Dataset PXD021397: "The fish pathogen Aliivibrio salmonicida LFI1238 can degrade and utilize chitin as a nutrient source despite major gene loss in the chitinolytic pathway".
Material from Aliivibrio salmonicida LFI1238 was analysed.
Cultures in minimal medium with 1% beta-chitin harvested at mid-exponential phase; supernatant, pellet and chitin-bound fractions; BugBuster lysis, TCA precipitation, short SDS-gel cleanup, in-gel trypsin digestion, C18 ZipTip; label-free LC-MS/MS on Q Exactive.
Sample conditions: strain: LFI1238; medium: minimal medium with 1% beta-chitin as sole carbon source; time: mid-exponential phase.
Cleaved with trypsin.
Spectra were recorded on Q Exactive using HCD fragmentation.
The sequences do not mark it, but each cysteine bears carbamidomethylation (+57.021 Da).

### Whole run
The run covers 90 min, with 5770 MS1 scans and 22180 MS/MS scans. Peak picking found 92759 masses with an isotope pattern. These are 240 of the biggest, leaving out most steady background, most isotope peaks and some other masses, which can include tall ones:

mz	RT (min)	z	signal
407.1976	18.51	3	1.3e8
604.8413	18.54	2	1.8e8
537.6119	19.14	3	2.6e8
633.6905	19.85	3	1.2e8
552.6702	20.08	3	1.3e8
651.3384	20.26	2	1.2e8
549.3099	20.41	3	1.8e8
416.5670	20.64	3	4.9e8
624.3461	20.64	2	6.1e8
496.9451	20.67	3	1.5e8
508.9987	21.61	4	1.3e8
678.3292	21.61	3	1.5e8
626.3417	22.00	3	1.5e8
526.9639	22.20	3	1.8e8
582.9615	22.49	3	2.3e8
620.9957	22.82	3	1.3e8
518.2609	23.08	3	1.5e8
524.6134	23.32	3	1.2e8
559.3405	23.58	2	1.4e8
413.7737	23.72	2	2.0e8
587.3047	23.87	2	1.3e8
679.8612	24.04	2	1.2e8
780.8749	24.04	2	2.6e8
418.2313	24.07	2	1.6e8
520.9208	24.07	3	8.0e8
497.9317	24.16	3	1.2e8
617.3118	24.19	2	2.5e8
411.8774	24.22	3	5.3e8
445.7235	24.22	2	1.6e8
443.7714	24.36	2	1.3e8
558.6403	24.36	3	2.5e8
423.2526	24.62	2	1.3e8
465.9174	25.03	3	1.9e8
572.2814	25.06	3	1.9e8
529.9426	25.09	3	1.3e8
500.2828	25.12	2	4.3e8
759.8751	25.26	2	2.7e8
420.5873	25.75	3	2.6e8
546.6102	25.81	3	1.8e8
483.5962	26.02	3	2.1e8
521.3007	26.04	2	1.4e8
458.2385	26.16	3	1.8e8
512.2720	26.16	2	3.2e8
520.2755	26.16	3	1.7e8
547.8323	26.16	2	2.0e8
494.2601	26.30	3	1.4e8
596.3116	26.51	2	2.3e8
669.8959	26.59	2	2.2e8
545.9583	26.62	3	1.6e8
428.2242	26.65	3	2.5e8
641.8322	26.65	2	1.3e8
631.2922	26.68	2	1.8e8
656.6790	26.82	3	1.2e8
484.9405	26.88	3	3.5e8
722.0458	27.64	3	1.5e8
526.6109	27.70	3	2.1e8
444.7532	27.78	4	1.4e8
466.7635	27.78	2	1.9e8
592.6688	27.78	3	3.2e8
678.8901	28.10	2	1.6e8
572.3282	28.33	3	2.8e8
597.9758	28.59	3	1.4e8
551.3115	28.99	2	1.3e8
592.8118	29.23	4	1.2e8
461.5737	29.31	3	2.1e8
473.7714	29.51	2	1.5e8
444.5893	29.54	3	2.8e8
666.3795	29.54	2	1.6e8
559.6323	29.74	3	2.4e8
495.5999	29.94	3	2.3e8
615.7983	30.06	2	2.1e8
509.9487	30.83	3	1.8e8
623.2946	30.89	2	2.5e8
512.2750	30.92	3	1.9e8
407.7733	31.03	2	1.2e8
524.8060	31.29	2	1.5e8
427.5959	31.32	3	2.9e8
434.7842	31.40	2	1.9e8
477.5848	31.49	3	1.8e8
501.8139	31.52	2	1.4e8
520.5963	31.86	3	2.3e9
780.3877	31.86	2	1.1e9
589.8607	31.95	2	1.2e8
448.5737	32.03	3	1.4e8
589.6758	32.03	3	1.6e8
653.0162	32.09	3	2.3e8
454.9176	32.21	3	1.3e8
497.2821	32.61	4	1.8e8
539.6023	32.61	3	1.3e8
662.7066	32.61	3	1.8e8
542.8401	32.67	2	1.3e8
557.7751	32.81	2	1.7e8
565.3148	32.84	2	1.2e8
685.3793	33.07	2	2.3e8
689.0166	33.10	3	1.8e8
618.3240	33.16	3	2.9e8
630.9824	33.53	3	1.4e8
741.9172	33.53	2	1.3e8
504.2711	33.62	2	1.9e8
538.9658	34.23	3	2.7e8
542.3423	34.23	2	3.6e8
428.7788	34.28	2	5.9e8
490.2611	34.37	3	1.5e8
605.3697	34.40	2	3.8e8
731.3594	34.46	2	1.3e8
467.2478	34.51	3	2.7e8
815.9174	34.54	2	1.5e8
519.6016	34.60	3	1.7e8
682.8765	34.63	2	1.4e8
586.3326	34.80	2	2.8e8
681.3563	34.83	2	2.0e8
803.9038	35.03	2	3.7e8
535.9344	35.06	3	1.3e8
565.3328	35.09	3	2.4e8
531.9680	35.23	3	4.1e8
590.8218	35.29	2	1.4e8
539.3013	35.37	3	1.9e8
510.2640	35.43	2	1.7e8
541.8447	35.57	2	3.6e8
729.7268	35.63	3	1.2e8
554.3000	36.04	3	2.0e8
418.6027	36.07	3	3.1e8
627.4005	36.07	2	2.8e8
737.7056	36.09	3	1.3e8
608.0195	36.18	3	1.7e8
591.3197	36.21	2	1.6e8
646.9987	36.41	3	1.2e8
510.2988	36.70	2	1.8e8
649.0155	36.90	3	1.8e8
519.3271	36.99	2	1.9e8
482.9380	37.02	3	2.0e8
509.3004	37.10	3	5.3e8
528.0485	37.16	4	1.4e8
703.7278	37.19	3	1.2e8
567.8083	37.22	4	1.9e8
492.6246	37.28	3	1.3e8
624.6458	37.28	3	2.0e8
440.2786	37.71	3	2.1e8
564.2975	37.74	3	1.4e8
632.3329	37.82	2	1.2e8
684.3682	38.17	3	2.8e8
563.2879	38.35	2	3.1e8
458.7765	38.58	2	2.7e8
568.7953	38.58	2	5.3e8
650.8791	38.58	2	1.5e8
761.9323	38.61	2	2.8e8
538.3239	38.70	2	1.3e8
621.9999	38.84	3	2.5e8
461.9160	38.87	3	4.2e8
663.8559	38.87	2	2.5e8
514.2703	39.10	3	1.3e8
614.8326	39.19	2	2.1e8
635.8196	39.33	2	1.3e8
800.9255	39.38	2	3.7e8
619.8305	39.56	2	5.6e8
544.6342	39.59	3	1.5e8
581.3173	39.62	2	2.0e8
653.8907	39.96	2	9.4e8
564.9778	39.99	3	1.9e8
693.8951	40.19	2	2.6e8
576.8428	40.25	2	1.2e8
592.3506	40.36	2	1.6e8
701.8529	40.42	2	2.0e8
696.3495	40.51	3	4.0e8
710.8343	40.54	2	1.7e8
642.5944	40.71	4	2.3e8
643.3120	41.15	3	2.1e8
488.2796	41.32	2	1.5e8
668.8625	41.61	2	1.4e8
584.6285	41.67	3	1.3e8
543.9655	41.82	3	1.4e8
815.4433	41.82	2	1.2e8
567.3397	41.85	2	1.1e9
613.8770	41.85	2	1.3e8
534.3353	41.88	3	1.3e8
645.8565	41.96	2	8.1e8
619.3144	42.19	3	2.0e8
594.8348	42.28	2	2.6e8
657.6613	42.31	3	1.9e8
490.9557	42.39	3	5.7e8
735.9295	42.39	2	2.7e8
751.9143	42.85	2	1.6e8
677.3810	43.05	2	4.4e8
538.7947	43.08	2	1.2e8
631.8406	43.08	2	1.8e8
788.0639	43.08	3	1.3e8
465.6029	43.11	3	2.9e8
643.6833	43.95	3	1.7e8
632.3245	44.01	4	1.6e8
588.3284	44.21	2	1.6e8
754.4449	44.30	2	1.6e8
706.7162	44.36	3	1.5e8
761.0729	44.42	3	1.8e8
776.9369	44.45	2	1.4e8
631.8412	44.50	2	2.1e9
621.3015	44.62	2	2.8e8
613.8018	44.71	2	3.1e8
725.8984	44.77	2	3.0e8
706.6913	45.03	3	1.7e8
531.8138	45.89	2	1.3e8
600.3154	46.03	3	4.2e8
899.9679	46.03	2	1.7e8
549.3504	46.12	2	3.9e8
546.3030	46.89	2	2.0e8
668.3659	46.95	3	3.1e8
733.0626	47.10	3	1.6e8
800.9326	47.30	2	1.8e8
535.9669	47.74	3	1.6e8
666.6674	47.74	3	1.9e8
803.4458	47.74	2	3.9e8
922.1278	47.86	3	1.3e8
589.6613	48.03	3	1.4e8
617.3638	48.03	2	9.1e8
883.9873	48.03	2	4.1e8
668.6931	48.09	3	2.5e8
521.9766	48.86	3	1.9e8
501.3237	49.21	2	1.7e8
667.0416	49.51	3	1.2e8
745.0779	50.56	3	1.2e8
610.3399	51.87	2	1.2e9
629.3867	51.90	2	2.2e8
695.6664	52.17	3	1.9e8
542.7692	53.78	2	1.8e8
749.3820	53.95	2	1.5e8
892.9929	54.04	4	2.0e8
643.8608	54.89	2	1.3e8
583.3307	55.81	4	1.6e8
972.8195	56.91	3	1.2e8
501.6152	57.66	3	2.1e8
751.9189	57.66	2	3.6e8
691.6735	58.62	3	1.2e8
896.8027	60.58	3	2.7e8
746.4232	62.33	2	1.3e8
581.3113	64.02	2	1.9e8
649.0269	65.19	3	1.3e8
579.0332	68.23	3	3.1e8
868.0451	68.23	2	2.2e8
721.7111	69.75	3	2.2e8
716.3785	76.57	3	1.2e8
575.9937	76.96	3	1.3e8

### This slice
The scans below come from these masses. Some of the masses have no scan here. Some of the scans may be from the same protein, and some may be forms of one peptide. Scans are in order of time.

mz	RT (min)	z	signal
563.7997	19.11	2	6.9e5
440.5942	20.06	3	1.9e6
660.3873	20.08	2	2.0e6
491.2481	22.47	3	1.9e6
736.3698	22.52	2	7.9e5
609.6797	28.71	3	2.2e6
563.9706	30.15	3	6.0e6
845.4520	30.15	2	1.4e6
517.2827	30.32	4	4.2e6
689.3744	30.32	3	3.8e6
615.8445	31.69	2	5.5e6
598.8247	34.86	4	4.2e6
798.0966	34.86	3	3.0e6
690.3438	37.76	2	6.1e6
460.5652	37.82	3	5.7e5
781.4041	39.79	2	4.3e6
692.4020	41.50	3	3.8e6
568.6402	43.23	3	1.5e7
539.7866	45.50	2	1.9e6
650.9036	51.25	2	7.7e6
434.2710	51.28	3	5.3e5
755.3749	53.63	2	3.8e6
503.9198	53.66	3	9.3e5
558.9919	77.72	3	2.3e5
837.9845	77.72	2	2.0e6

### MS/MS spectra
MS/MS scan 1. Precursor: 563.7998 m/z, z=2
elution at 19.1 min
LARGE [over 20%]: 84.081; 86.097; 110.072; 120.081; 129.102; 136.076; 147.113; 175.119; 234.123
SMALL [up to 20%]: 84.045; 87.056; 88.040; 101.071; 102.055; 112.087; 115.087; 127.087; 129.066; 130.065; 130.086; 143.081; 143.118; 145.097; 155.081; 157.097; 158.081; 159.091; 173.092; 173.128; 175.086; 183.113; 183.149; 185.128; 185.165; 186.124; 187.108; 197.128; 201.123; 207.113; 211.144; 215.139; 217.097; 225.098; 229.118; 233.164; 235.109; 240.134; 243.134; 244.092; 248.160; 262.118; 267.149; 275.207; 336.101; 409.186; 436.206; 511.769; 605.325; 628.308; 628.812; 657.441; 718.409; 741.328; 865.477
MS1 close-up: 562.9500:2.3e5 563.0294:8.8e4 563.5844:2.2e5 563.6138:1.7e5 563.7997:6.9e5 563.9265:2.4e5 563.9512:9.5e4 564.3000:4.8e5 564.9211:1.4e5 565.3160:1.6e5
Match: NFFLSNEKK, 99%
From: Penicillin-binding protein 1A (mrcA, B6EM36)
Assigned peaks: [(84.045, "imm(E-H2O)"), (84.081, "imm(K-NH3)"), (86.097, "imm(L/I)"), (87.056, "a1"), (102.055, "imm(E)"), (120.081, "imm(F)"), (129.102, "y1-H2O"), (130.086, "y1-NH3"), (147.113, "y1"), (234.123, "a2"), (262.118, "b2"), (275.207, "y2"), (409.186, "b3"), (605.325, "y5"), (718.409, "y6"), (865.477, "y7")]

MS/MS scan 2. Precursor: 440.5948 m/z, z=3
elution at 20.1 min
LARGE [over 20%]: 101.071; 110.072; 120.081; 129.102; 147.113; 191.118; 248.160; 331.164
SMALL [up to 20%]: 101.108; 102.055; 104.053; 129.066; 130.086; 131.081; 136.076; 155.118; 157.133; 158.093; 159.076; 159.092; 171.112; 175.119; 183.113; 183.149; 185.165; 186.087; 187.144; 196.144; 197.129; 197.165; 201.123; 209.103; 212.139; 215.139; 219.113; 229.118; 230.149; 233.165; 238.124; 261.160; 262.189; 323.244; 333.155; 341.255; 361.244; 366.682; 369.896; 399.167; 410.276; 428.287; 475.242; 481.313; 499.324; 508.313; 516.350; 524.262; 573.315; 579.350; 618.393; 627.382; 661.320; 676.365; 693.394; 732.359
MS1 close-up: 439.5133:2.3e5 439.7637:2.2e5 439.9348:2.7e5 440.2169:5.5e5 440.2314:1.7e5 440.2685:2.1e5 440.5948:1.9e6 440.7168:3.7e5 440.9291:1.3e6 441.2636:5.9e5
Match: KVISAQNAFLTK, 99%
From: Penicillin-binding protein 1A (mrcA, B6EM36)
Assigned peaks: [(101.071, "imm(Q)"), (101.108, "a1"), (120.081, "imm(F)"), (129.102, "y1-H2O"), (130.086, "y1-NH3"), (147.113, "y1"), (230.149, "y2-H2O"), (248.160, "y2"), (323.244, "b3-H2O"), (333.155, "int(NAF)"), (341.255, "b3"), (361.244, "y3"), (410.276, "b4-H2O"), (428.287, "b4"), (481.313, "b5-H2O"), (499.324, "b5"), (508.313, "y4"), (579.350, "y5"), (627.382, "b6"), (676.365, "y6-NH3"), (693.394, "y6")]

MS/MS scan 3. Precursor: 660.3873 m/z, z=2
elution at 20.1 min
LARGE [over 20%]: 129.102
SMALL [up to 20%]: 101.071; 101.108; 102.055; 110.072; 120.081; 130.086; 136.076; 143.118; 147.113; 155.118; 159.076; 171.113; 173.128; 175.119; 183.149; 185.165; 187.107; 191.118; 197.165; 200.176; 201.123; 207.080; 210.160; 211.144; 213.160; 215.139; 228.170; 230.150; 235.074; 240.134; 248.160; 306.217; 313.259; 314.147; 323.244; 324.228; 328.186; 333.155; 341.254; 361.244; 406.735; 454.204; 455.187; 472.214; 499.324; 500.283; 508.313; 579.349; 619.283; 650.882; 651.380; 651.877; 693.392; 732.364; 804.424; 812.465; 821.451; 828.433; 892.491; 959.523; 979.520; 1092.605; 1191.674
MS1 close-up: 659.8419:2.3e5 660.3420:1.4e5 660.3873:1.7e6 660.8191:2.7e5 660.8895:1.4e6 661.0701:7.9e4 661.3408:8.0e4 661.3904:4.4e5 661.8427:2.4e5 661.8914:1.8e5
The same neutral mass as scan 2, in a different charge state and at about the same time. Shared peaks include scan 2's b3, b5, y1, y2, y3, y4, y5 and y6.
Match: KVISAQNAFLTK, 99%
From: Penicillin-binding protein 1A (mrcA, B6EM36)
Assigned peaks: [(101.071, "imm(Q)"), (101.108, "a1"), (120.081, "imm(F)"), (129.102, "y1-H2O"), (130.086, "y1-NH3"), (147.113, "y1"), (159.076, "int(SA)"), (173.128, "int(IS-CO)"), (185.165, "int(VI-CO)"), (200.176, "a2"), (201.123, "int(IS)"), (210.160, "b2-H2O"), (211.144, "b2-NH3"), (213.160, "int(VI)"), (215.139, "int(LT)"), (228.170, "b2"), (230.150, "y2-H2O"), (248.160, "y2"), (313.259, "a3"), (314.147, "int(AQN)"), (323.244, "b3-H2O"), (324.228, "b3-NH3"), (333.155, "int(NAF)"), (341.254, "b3"), (361.244, "y3"), (406.735, "b8^2+"), (499.324, "b5"), (508.313, "y4"), (579.349, "y5"), (651.380, "precursor-H2O^2+"), (651.877, "precursor-NH3^2+"), (693.392, "y6"), (804.424, "y7-NH3"), (812.465, "b8"), (821.451, "y7"), (892.491, "y8"), (959.523, "b9"), (979.520, "y9"), (1092.605, "y10"), (1191.674, "y11")]

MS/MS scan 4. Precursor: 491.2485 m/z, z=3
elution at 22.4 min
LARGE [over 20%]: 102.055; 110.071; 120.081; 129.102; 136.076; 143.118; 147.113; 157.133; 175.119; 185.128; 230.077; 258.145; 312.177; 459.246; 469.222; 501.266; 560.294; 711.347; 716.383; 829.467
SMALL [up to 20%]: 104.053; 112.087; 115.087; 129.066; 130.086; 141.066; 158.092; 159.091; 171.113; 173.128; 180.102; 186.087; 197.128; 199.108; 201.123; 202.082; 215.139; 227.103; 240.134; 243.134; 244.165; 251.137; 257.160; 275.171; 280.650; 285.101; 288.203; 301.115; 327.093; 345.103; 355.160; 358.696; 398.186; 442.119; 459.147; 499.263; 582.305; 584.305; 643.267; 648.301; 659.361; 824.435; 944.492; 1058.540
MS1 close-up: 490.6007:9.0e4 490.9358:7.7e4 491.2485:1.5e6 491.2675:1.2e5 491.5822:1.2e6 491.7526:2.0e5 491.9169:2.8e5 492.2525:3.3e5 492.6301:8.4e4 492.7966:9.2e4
Match: IANDNDLGVTFHR, 99%
From: PF03932 family protein CutC (cutC, B6EK72)
Assigned peaks: [(110.071, "imm(H)"), (112.087, "imm(R-NH3)"), (120.081, "imm(F)"), (143.118, "int(LG-CO)"), (157.133, "a2"), (158.092, "y1-NH3"), (171.113, "int(LG)"), (173.128, "int(VT-CO)"), (175.119, "y1"), (185.128, "b2"), (186.087, "int(AN)"), (201.123, "int(VT)"), (202.082, "int(ND-CO)"), (230.077, "int(ND)"), (240.134, "int(GVT-H2O)"), (258.145, "int(GVT)"), (280.650, "y4^2+"), (301.115, "int(AND)"), (312.177, "y2"), (345.103, "int(DND)"), (358.696, "y6^2+"), (459.147, "int(NDND)"), (459.246, "y3"), (560.294, "y4"), (643.267, "b6"), (659.361, "y5"), (716.383, "y6"), (829.467, "y7"), (944.492, "y8"), (1058.540, "y9")]

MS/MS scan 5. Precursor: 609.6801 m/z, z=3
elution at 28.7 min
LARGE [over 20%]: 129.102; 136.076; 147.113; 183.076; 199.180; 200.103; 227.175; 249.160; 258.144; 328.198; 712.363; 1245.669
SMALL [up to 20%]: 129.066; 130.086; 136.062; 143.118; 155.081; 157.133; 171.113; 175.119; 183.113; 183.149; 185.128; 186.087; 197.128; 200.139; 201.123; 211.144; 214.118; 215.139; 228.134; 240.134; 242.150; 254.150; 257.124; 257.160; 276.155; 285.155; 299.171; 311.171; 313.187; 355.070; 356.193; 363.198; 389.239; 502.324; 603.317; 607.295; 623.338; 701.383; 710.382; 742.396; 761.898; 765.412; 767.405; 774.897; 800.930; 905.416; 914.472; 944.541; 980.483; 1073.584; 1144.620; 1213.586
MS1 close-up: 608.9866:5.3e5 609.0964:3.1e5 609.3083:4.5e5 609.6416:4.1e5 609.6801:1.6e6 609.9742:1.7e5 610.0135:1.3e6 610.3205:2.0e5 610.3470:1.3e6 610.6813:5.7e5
Match: ILAGAGVTAENAKEIIEK, 99%
From: PF03932 family protein CutC (cutC, B6EK72)
Assigned peaks: [(129.102, "y1-H2O"), (130.086, "y1-NH3"), (147.113, "y1"), (186.087, "int(GAG)"), (199.180, "a2"), (200.103, "int(AGA)"), (227.175, "b2"), (228.134, "int(AGV)"), (242.150, "int(LAG)"), (257.124, "int(AGAG)"), (258.144, "y2-H2O"), (276.155, "y2"), (285.155, "int(GAGV)"), (313.187, "int(LAGA)"), (389.239, "y3"), (502.324, "y4"), (623.338, "y11^2+"), (701.383, "y13^2+"), (765.412, "y15^2+"), (800.930, "y16^2+"), (944.541, "y8"), (1073.584, "y9"), (1144.620, "y10"), (1245.669, "y11")]

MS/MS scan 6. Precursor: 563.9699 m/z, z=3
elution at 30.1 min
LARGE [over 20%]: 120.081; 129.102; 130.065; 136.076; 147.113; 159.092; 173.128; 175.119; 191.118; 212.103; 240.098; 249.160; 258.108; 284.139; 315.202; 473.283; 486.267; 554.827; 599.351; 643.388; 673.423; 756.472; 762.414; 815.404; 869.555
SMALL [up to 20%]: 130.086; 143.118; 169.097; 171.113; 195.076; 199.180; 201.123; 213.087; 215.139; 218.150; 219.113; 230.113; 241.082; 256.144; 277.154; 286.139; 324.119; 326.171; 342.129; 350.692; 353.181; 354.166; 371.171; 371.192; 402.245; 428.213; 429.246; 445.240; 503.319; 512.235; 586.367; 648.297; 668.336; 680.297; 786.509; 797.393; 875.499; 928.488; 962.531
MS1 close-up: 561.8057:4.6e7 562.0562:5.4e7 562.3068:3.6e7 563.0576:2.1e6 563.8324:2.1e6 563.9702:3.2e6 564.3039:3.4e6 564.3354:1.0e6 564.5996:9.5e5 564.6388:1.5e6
Match: KSTQPWSIYLGNPAK, 99%
From: Chloramphenicol acetyltransferase (VSAL_II0206, B6EQI7)
Assigned peaks: [(129.102, "y1-H2O"), (130.086, "y1-NH3"), (136.076, "imm(Y)"), (147.113, "y1"), (201.123, "y2-NH3"), (218.150, "y2"), (315.202, "y3"), (371.171, "int(PWS)"), (428.213, "b4-NH3"), (429.246, "y4"), (445.240, "b4"), (486.267, "y5"), (599.351, "y6"), (762.414, "y7"), (797.393, "b7-H2O"), (815.404, "b7"), (875.499, "y8"), (928.488, "b8"), (962.531, "y9")]

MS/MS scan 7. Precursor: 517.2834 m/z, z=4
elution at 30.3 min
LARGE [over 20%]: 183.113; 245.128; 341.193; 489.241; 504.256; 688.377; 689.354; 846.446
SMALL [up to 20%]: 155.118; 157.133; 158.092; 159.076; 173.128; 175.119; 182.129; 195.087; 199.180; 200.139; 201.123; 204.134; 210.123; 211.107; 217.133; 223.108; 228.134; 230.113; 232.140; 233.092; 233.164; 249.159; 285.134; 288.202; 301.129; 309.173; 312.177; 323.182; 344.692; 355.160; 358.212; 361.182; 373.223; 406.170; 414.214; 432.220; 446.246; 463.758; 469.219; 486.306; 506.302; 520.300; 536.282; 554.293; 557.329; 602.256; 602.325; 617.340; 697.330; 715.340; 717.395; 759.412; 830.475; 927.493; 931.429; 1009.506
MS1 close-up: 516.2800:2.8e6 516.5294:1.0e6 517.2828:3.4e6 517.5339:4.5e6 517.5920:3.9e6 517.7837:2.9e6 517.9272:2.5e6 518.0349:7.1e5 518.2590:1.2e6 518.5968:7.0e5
Match: QVGSSIKPFIYSAALYHGK, 99%
From: Penicillin-binding protein 1A (mrcA, B6EM36)
Assigned peaks: [(200.139, "a2"), (204.134, "y2"), (210.123, "b2-H2O"), (211.107, "b2-NH3"), (228.134, "b2"), (230.113, "int(SAA)"), (309.173, "y5^2+"), (323.182, "y3-H2O"), (341.193, "y3"), (344.692, "y6^2+"), (355.160, "b4-NH3"), (358.212, "int(PFI)"), (373.223, "int(KPF)"), (414.214, "int(LYH)"), (446.246, "y16^4+"), (463.758, "b9-H2O^2+"), (486.306, "int(IKPF)"), (504.256, "y4"), (520.300, "b10-H2O^2+"), (554.293, "b6-H2O"), (602.325, "b11-NH3^2+"), (617.340, "y5"), (688.377, "y6"), (759.412, "y7"), (846.446, "y8"), (927.493, "b9-NH3"), (1009.506, "y9")]
Likely interfering peptide: FHSTELFSIGAEGR (3+, m/z 517.59): y1 175.119, y2 232.140, b2 285.134, y3 361.182, y4 432.220, y5 489.241, b5 602.256, y7 689.354, b6 715.340

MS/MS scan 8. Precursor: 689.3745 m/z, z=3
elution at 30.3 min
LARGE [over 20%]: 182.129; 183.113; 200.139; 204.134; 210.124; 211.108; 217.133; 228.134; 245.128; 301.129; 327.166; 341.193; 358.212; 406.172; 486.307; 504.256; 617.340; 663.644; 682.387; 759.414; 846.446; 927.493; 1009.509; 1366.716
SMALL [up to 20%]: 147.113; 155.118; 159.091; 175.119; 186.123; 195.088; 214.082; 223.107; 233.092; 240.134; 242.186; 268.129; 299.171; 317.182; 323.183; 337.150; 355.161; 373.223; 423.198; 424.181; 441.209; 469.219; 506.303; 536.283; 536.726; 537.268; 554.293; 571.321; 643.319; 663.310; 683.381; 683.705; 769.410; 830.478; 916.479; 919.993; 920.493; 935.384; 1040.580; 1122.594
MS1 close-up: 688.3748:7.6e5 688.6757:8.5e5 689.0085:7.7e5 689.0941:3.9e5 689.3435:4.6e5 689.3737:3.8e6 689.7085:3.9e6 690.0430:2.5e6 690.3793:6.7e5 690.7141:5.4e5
The same neutral mass as scan 7, in a different charge state and at about the same time. The peaks in common include scan 7's b2, y2, y3, y4, y5, y7, y8 and y9.
Match: QVGSSIKPFIYSAALYHGK, 99%
From: Penicillin-binding protein 1A (mrcA, B6EM36)
Assigned peaks: [(147.113, "y1"), (186.123, "y2-H2O"), (195.088, "int(HG)"), (200.139, "a2"), (204.134, "y2"), (210.124, "b2-H2O"), (211.108, "b2-NH3"), (217.133, "int(PF-CO)"), (228.134, "b2"), (242.186, "int(IK)"), (245.128, "int(PF)"), (268.129, "b3-NH3"), (301.129, "int(YH)"), (323.183, "y3-H2O"), (341.193, "y3"), (355.161, "b4-NH3"), (358.212, "int(PFI)"), (373.223, "int(KPF)"), (441.209, "b5-H2O"), (486.307, "int(IKPF)"), (504.256, "y4"), (554.293, "b6-H2O"), (617.340, "y5"), (682.387, "b7-H2O"), (759.414, "y7"), (846.446, "y8"), (919.993, "y17^2+"), (920.493, "y17^2+ M+1"), (927.493, "b9-NH3"), (1009.509, "y9"), (1040.580, "b10-NH3"), (1122.594, "y10"), (1366.716, "y12")]

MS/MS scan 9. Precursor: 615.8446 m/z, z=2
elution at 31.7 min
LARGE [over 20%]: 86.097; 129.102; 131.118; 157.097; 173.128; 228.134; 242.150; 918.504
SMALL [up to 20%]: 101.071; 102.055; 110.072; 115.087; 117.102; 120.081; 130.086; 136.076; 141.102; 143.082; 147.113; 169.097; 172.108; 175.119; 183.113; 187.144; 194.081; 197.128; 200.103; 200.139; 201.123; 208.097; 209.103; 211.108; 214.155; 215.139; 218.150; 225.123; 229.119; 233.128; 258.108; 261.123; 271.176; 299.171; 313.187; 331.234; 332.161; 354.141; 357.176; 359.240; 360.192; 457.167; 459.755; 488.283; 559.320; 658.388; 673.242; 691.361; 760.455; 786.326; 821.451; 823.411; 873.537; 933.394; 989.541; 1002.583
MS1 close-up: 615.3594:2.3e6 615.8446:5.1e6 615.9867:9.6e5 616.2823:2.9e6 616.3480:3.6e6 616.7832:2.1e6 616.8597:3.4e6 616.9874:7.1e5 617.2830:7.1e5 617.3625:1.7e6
Match: LQAPYVAEIAR, 99%
From: Penicillin-binding protein 1A (mrcA, B6EM36)
Assigned peaks: [(86.097, "imm(L/I)"), (101.071, "imm(Q)"), (102.055, "imm(E)"), (136.076, "imm(Y)"), (141.102, "int(AP-CO)"), (169.097, "int(AP)"), (172.108, "int(QA-CO)"), (175.119, "y1"), (200.103, "int(QA)"), (214.155, "a2"), (225.123, "b2-NH3"), (233.128, "int(PY-CO)"), (242.150, "b2"), (261.123, "int(PY)"), (313.187, "b3"), (332.161, "int(APY)"), (359.240, "y3"), (360.192, "int(PYV)"), (459.755, "y8^2+"), (488.283, "y4"), (559.320, "y5"), (658.388, "y6"), (821.451, "y7"), (918.504, "y8"), (989.541, "y9")]

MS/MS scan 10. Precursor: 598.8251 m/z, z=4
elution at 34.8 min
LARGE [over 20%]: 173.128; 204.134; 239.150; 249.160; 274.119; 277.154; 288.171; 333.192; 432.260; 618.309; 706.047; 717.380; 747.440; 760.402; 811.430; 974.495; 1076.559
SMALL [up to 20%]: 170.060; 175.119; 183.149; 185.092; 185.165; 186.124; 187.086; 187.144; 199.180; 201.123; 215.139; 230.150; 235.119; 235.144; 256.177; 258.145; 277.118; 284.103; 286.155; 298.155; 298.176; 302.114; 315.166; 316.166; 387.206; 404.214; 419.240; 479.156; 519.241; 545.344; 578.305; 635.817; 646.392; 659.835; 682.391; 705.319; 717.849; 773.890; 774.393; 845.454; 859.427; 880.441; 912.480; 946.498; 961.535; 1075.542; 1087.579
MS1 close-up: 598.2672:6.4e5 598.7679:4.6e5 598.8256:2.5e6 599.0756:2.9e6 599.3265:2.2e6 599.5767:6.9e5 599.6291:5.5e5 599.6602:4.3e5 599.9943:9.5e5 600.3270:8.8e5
Match: IYVRPLSEETKDDVTTIVWK, 99%
From: Penicillin-binding protein 1A (mrcA, B6EM36)
Assigned peaks: [(249.160, "a2"), (277.154, "b2"), (298.176, "int(PLS)"), (316.166, "y2-NH3"), (333.192, "y2"), (419.240, "int(YVR)"), (432.260, "y3"), (545.344, "y4"), (646.392, "y5"), (706.047, "y18^3+"), (747.440, "y6"), (760.402, "y19^3+"), (773.890, "b13^2+"), (774.393, "b13^2+ M+1"), (961.535, "y8"), (1076.559, "y9"), (1087.579, "b9")]

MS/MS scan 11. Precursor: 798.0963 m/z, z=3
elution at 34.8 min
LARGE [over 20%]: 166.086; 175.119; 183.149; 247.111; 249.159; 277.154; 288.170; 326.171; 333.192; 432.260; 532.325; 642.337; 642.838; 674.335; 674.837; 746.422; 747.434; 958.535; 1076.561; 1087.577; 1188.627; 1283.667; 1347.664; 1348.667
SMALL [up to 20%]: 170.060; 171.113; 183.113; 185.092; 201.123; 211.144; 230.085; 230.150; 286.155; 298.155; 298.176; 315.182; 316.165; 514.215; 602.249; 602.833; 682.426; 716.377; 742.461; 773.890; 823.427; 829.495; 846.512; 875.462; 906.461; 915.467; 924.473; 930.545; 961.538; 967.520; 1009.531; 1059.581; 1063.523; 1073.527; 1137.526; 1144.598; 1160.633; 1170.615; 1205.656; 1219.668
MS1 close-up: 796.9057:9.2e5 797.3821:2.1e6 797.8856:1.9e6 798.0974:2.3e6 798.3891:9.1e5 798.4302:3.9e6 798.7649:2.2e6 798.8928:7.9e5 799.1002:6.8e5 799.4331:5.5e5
Same neutral mass as scan 10, in a different charge state and at about the same time. The peaks in common include scan 10's b2, b9, b13^2+, y2, y3, y6, y8 and y9.
Match: IYVRPLSEETKDDVTTIVWK, 99%
From: Penicillin-binding protein 1A (mrcA, B6EM36)
Assigned peaks: [(249.159, "a2"), (277.154, "b2"), (298.176, "int(PLS)"), (315.182, "y5-NH3^2+"), (316.165, "y2-NH3"), (333.192, "y2"), (432.260, "y3"), (532.325, "b4"), (602.833, "y10^2+"), (716.377, "b12^2+"), (742.461, "b6"), (747.434, "y6"), (773.890, "b13^2+"), (823.427, "b14^2+"), (829.495, "b7"), (846.512, "y7"), (915.467, "b16-H2O^2+"), (924.473, "b16^2+"), (930.545, "a8"), (958.535, "b8"), (961.538, "y8"), (1059.581, "a9"), (1076.561, "y9"), (1087.577, "b9"), (1160.633, "a10"), (1170.615, "b10-H2O"), (1188.627, "b10")]

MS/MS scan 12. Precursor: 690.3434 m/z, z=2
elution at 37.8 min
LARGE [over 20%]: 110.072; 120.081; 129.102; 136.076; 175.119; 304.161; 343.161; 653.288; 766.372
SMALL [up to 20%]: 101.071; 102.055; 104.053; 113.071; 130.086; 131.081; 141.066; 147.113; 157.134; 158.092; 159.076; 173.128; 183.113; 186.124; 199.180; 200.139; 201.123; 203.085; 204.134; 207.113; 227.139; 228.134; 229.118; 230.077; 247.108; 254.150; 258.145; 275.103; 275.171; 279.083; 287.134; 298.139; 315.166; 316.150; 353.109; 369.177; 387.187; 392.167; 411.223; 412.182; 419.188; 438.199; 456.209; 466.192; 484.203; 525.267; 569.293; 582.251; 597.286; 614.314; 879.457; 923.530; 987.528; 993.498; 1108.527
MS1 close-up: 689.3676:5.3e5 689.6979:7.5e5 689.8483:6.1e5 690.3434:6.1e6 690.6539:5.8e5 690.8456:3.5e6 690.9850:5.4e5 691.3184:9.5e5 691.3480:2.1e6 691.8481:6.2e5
Match: ASIDNLLAYDER, 99%
From: Penicillin-binding protein 1A (mrcA, B6EM36)
Assigned peaks: [(102.055, "imm(E)"), (131.081, "a2"), (136.076, "imm(Y)"), (141.066, "b2-H2O"), (158.092, "y1-NH3"), (159.076, "b2"), (173.128, "int(SI-CO)"), (175.119, "y1"), (183.113, "int(SI-H2O)"), (200.139, "int(NL-CO)"), (201.123, "int(SI)"), (228.134, "int(NL)"), (229.118, "int(ID)"), (230.077, "int(DN)"), (254.150, "b3-H2O"), (287.134, "y2-NH3"), (298.139, "int(SID-H2O)"), (304.161, "y2"), (316.150, "int(SID)"), (343.161, "int(IDN)"), (369.177, "b4-H2O"), (387.187, "b4"), (419.188, "y3"), (484.203, "b5-NH3"), (582.251, "y4"), (597.286, "b6-NH3"), (614.314, "b6"), (653.288, "y5"), (766.372, "y6"), (879.457, "y7"), (993.498, "y8"), (1108.527, "y9")]

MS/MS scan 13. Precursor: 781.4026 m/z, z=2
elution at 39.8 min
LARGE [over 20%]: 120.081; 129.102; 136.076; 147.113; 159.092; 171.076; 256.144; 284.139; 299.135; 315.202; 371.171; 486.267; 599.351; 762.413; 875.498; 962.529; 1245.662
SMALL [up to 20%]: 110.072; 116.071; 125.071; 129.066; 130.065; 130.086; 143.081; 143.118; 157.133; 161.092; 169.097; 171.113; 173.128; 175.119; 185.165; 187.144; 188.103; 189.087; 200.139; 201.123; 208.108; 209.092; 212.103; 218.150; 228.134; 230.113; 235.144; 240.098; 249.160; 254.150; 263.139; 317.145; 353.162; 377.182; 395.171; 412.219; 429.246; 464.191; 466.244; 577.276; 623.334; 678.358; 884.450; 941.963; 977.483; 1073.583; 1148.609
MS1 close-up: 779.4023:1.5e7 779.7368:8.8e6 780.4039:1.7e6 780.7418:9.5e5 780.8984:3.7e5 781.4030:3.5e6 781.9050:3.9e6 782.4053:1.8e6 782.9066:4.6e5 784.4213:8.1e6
Compared with scan 6, the neutral mass is about 128.10 Da lighter. The peaks in common include scan 6's y2, y3, y4, y5, y6, y7, y8 and y9. Moved by the same mass: that scan's b4 to 317.145 (b3 here).
Match: STQPWSIYLGNPAK, 99%
From: Chloramphenicol acetyltransferase (VSAL_II0206, B6EQI7)
Assigned peaks: [(129.102, "y1-H2O"), (130.086, "y1-NH3"), (136.076, "imm(Y)"), (143.118, "int(LG-CO)"), (147.113, "y1"), (159.092, "imm(W)"), (161.092, "a2"), (169.097, "int(PA)"), (171.076, "b2-H2O"), (171.113, "int(LG)"), (189.087, "b2"), (200.139, "y2-H2O"), (201.123, "y2-NH3"), (212.103, "int(NP)"), (218.150, "y2"), (230.113, "int(TQ)"), (256.144, "int(PW-CO)"), (284.139, "int(PW)"), (299.135, "b3-H2O"), (315.202, "y3"), (317.145, "b3"), (353.162, "int(PWS-H2O)"), (371.171, "int(PWS)"), (412.219, "y4-NH3"), (429.246, "y4"), (486.267, "y5"), (599.351, "y6"), (623.334, "y11^2+"), (678.358, "y12-H2O^2+"), (762.413, "y7"), (875.498, "y8"), (962.529, "y9"), (1148.609, "y10"), (1245.662, "y11")]

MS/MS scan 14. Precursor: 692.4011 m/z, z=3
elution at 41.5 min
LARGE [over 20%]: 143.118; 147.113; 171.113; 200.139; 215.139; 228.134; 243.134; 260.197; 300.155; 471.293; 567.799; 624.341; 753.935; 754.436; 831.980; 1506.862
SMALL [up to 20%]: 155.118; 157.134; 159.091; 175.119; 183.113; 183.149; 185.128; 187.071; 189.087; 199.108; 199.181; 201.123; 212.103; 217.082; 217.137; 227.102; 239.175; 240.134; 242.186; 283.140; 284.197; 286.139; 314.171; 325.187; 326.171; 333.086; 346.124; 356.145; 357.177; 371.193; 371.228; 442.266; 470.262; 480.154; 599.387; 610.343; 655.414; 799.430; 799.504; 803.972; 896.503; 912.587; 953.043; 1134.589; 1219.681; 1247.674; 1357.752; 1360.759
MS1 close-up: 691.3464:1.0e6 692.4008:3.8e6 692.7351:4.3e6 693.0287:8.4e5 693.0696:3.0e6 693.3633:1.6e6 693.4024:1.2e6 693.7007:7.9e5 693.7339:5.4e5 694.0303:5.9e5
Match: VALEGVPEENLRLPANIIK, 90%
From: Penicillin-binding protein 1A (mrcA, B6EM36)
Assigned peaks: [(143.118, "a2"), (147.113, "y1"), (171.113, "b2"), (242.186, "y2-H2O"), (260.197, "y2"), (283.140, "int(PAN)"), (284.197, "b3"), (286.139, "int(EGV)"), (300.155, "int(LEG)"), (314.171, "int(ALE)"), (326.171, "int(VPE)"), (356.145, "int(PEE)"), (357.177, "int(ENL)"), (371.193, "int(ALEG)"), (442.266, "a5"), (470.262, "b5"), (655.414, "y6"), (753.935, "y13^2+"), (754.436, "y13^2+ M+1"), (831.980, "y15^2+"), (896.503, "y16^2+"), (953.043, "y17^2+"), (1506.862, "y13")]
Likely interfering peptide: NISEEFGCDIISLKPNIK (3+, m/z 693.03): b2 228.134, y4 471.293, y5 599.387, y7 799.504, y8 912.587, y12 1357.752

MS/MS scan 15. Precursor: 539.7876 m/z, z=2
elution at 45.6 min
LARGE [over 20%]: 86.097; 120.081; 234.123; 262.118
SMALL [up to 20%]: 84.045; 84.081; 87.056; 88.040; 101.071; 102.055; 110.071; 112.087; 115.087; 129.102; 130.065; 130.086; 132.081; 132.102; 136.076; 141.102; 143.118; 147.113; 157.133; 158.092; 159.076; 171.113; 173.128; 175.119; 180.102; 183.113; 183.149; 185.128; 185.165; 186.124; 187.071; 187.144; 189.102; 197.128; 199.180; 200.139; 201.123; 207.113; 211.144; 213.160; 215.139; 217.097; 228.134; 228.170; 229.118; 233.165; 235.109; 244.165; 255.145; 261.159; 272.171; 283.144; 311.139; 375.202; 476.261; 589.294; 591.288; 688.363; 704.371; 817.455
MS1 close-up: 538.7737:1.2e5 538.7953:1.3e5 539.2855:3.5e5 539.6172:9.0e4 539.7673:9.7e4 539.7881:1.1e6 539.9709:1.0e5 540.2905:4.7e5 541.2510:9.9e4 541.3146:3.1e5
Match: not identified

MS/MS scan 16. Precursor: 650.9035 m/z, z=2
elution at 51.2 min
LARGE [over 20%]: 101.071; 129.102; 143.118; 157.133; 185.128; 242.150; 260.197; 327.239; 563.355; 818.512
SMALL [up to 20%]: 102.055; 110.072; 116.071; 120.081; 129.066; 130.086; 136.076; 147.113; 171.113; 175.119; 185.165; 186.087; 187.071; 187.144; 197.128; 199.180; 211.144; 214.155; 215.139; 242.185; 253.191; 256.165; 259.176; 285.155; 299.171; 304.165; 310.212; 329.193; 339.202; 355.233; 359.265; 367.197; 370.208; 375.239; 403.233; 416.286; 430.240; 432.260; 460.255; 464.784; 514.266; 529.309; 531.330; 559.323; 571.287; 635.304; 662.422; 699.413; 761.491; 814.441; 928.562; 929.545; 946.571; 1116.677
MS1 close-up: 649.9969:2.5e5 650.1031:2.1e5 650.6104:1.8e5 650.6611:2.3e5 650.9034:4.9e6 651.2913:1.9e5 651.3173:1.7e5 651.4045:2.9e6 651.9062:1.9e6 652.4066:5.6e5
Match: LAGLQGVVFGVLK, 99%
From: PF03932 family protein CutC (cutC, B6EK72)
Assigned peaks: [(101.071, "imm(Q)"), (120.081, "imm(F)"), (129.066, "int(AG)"), (129.102, "y1-H2O"), (130.086, "y1-NH3"), (143.118, "int(GL-CO)"), (147.113, "y1"), (157.133, "a2"), (171.113, "int(GL)"), (185.128, "b2"), (186.087, "int(QG)"), (214.155, "a3"), (242.150, "b3"), (242.185, "y2-H2O"), (256.165, "int(GVV)"), (260.197, "y2"), (285.155, "int(QGV)"), (299.171, "int(GLQ)"), (304.165, "int(VFG)"), (327.239, "a4"), (355.233, "b4"), (359.265, "y3"), (370.208, "int(AGLQ)"), (403.233, "int(GVVF)"), (416.286, "y4"), (563.355, "y5"), (662.422, "y6"), (761.491, "y7"), (818.512, "y8"), (929.545, "y9-NH3"), (946.571, "y9"), (1116.677, "y11")]

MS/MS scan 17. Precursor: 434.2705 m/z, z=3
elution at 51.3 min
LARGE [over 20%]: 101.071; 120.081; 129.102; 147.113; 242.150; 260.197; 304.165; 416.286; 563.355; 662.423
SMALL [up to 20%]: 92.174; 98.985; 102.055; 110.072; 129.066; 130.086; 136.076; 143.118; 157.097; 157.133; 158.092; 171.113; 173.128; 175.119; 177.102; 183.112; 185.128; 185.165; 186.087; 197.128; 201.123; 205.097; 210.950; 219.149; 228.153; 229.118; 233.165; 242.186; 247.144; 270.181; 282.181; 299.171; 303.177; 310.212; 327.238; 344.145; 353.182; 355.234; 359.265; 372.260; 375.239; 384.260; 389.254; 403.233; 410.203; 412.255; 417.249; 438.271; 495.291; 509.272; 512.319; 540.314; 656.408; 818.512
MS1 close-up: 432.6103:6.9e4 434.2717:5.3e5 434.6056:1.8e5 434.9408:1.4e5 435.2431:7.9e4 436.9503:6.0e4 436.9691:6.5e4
The same neutral mass as scan 16, at another charge and at about the same time. The peaks in common include that scan's b4, y1, y2, y3, y4, y5, y6 and y8.
Match: LAGLQGVVFGVLK, 99%
From: PF03932 family protein CutC (cutC, B6EK72)
Assigned peaks: [(101.071, "imm(Q)"), (120.081, "imm(F)"), (129.066, "int(AG)"), (129.102, "y1-H2O"), (130.086, "y1-NH3"), (143.118, "int(GL-CO)"), (147.113, "y1"), (157.097, "int(GV)"), (157.133, "a2"), (158.092, "int(QG-CO)"), (171.113, "int(GL)"), (177.102, "int(FG-CO)"), (185.128, "b2"), (186.087, "int(QG)"), (205.097, "int(FG)"), (219.149, "int(VF-CO)"), (242.150, "b3"), (242.186, "y2-H2O"), (247.144, "int(VF)"), (260.197, "y2"), (270.181, "int(GVL)"), (282.181, "y5^2+"), (299.171, "int(GLQ)"), (304.165, "int(VFG)"), (327.238, "a4"), (355.234, "b4"), (359.265, "y3"), (403.233, "int(GVVF)"), (416.286, "y4"), (417.249, "int(FGVL)"), (512.319, "a6"), (540.314, "b6"), (563.355, "y5"), (662.423, "y6"), (818.512, "y8")]

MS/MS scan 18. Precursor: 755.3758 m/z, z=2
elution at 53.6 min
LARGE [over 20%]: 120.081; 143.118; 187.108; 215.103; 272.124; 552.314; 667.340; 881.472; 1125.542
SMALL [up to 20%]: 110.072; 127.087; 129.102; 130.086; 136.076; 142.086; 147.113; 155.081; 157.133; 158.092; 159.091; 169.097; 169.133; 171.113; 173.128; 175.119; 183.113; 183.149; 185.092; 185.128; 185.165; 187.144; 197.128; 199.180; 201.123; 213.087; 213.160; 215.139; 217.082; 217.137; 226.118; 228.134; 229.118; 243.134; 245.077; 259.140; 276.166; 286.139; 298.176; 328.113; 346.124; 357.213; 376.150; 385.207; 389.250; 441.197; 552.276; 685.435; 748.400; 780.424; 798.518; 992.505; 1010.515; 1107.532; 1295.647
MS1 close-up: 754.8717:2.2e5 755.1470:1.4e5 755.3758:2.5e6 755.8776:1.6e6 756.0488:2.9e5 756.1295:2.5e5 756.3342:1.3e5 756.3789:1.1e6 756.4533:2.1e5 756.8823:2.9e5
Match: DVGLDETIDYLTR, 99%
From: Penicillin-binding protein 1A (mrcA, B6EM36)
Assigned peaks: [(136.076, "imm(Y)"), (143.118, "int(GL-CO)"), (158.092, "y1-NH3"), (171.113, "int(GL)"), (175.119, "y1"), (187.108, "a2"), (187.144, "int(TI-CO)"), (197.128, "int(TI-H2O)"), (201.123, "int(LD-CO)"), (215.103, "b2"), (215.139, "int(TI)"), (217.082, "int(DE-CO)"), (229.118, "int(LD)"), (245.077, "int(DE)"), (259.140, "y2-NH3"), (272.124, "b3"), (276.166, "y2"), (286.139, "int(GLD)"), (328.113, "int(DET-H2O)"), (346.124, "int(DET)"), (357.213, "a4"), (385.207, "b4"), (389.250, "y3"), (552.314, "y4"), (667.340, "y5"), (780.424, "y6"), (881.472, "y7"), (992.505, "y8-H2O"), (1010.515, "y8"), (1107.532, "y9-H2O"), (1125.542, "y9"), (1295.647, "y11")]

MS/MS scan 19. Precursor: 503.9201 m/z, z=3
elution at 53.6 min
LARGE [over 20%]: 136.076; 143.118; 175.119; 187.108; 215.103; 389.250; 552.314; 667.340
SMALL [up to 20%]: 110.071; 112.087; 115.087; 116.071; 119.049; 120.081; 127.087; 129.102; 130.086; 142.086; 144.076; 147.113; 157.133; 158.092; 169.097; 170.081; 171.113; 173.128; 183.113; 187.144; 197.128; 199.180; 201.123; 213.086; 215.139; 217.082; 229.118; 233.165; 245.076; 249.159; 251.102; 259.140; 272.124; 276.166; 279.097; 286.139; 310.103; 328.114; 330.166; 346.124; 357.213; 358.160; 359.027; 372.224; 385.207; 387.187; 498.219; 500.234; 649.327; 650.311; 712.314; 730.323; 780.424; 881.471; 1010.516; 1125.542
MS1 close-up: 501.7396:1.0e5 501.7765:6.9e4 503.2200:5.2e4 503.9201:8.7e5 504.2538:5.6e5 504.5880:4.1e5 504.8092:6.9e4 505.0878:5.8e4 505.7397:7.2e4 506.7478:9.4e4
Same neutral mass as scan 18, at another charge and at about the same time. The peaks in common include that scan's y2, y3, y4, y5, y6, y7, y8 and y9.
Match: DVGLDETIDYLTR, 99%
From: Penicillin-binding protein 1A (mrcA, B6EM36)
Assigned peaks: [(112.087, "imm(R-NH3)"), (136.076, "imm(Y)"), (143.118, "int(GL-CO)"), (158.092, "y1-NH3"), (171.113, "int(GL)"), (175.119, "y1"), (187.108, "a2"), (187.144, "int(TI-CO)"), (197.128, "int(TI-H2O)"), (201.123, "int(LD-CO)"), (215.103, "b2"), (215.139, "int(TI)"), (217.082, "int(DE-CO)"), (229.118, "int(LD)"), (245.076, "int(DE)"), (251.102, "int(DY-CO)"), (259.140, "y2-NH3"), (272.124, "b3"), (276.166, "y2"), (279.097, "int(DY)"), (286.139, "int(GLD)"), (328.114, "int(DET-H2O)"), (330.166, "int(TID)"), (346.124, "int(DET)"), (357.213, "a4"), (358.160, "int(LDE)"), (372.224, "y3-NH3"), (385.207, "b4"), (389.250, "y3"), (500.234, "b5"), (552.314, "y4"), (649.327, "y5-H2O"), (650.311, "y5-NH3"), (667.340, "y5"), (712.314, "b7-H2O"), (730.323, "b7"), (780.424, "y6"), (881.471, "y7"), (1010.516, "y8"), (1125.542, "y9")]

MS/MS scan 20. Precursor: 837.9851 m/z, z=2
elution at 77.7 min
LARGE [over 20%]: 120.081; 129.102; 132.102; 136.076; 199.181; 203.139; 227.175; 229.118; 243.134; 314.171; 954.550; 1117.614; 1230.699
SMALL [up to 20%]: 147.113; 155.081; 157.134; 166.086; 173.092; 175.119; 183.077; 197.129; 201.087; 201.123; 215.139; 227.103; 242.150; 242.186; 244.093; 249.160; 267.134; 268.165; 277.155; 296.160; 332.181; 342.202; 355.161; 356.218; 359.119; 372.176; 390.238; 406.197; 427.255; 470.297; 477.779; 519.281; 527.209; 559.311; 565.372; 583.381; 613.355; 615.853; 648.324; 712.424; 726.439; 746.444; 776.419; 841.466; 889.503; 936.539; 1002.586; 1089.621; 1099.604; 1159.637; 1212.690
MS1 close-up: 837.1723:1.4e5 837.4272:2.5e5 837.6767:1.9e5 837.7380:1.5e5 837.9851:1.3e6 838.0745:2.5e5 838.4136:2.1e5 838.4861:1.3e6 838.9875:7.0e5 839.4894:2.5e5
Match: DLLKLEELYLIEAL, 99%
From: Chloramphenicol acetyltransferase (VSAL_II0206, B6EQI7)
Assigned peaks: [(132.102, "y1"), (136.076, "imm(Y)"), (173.092, "int(EA-CO)"), (183.077, "int(EA-H2O)"), (199.181, "int(LL-CO)"), (201.087, "int(EA)"), (201.123, "a2"), (203.139, "y2"), (215.139, "int(LE-CO)"), (227.175, "int(LL)"), (229.118, "b2"), (242.186, "int(LK)"), (243.134, "int(LE)"), (249.160, "int(LY-CO)"), (277.155, "int(LY)"), (314.171, "y3-H2O"), (332.181, "y3"), (342.202, "b3"), (356.218, "int(LIE)"), (372.176, "int(LEE)"), (390.238, "int(LYL)"), (406.197, "int(ELY)"), (427.255, "y4-H2O"), (470.297, "b4"), (477.779, "b8^2+"), (519.281, "int(ELYL)"), (559.311, "b9^2+"), (565.372, "b5-H2O"), (583.381, "b5"), (615.853, "b10^2+"), (712.424, "b6"), (841.466, "b7"), (936.539, "b8-H2O"), (954.550, "b8"), (1089.621, "a9"), (1099.604, "b9-H2O"), (1117.614, "b9"), (1212.690, "b10-H2O"), (1230.699, "b10")]

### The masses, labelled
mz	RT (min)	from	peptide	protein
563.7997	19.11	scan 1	NFFLSNEKK	mrcA
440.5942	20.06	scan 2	KVISAQNAFLTK	mrcA
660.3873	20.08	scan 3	KVISAQNAFLTK	mrcA
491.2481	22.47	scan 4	IANDNDLGVTFHR	cutC
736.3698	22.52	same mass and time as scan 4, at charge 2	IANDNDLGVTFHR	cutC
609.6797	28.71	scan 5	ILAGAGVTAENAKEIIEK	cutC
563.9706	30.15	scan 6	KSTQPWSIYLGNPAK	Chloramphenicol acetyltransferase (B6EQI7)
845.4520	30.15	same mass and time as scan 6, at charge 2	KSTQPWSIYLGNPAK	Chloramphenicol acetyltransferase (B6EQI7)
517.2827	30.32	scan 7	QVGSSIKPFIYSAALYHGK	mrcA
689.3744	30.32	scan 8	QVGSSIKPFIYSAALYHGK	mrcA
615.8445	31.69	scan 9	LQAPYVAEIAR	mrcA
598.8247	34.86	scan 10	IYVRPLSEETKDDVTTIVWK	mrcA
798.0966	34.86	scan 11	IYVRPLSEETKDDVTTIVWK	mrcA
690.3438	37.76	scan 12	ASIDNLLAYDER	mrcA
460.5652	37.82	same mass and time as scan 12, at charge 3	ASIDNLLAYDER	mrcA
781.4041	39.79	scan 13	STQPWSIYLGNPAK	Chloramphenicol acetyltransferase (B6EQI7)
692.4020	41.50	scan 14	VALEGVPEENLRLPANIIK	mrcA
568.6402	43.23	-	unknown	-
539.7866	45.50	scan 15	unknown	-
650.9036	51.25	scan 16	LAGLQGVVFGVLK	cutC
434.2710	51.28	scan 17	LAGLQGVVFGVLK	cutC
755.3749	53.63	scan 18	DVGLDETIDYLTR	mrcA
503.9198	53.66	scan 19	DVGLDETIDYLTR	mrcA
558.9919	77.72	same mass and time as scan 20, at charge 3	DLLKLEELYLIEAL	Chloramphenicol acetyltransferase (B6EQI7)
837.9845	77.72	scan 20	DLLKLEELYLIEAL	Chloramphenicol acetyltransferase (B6EQI7)

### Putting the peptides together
- Scans 1, 2, 3, 7, 8, 9, 10, 11, 12, 14, 18 and 19: 8 peptides of Penicillin-binding protein 1A (mrcA, B6EM36). These scans cover residues 128-136, 259-269, 303-314, 409-428, 472-490, 545-557, 639-650 and 756-774 of its 832 residues.
- Scans 4, 5, 16 and 17: 3 peptides of PF03932 family protein CutC (cutC, B6EK72). These scans cover residues 85-97, 113-125 and 177-194 of its 247 residues.
- Scans 6, 13 and 20: 3 peptides of Chloramphenicol acetyltransferase (VSAL_II0206, B6EQI7). These scans cover residues 151-165 and 173-186 of its 186 residues.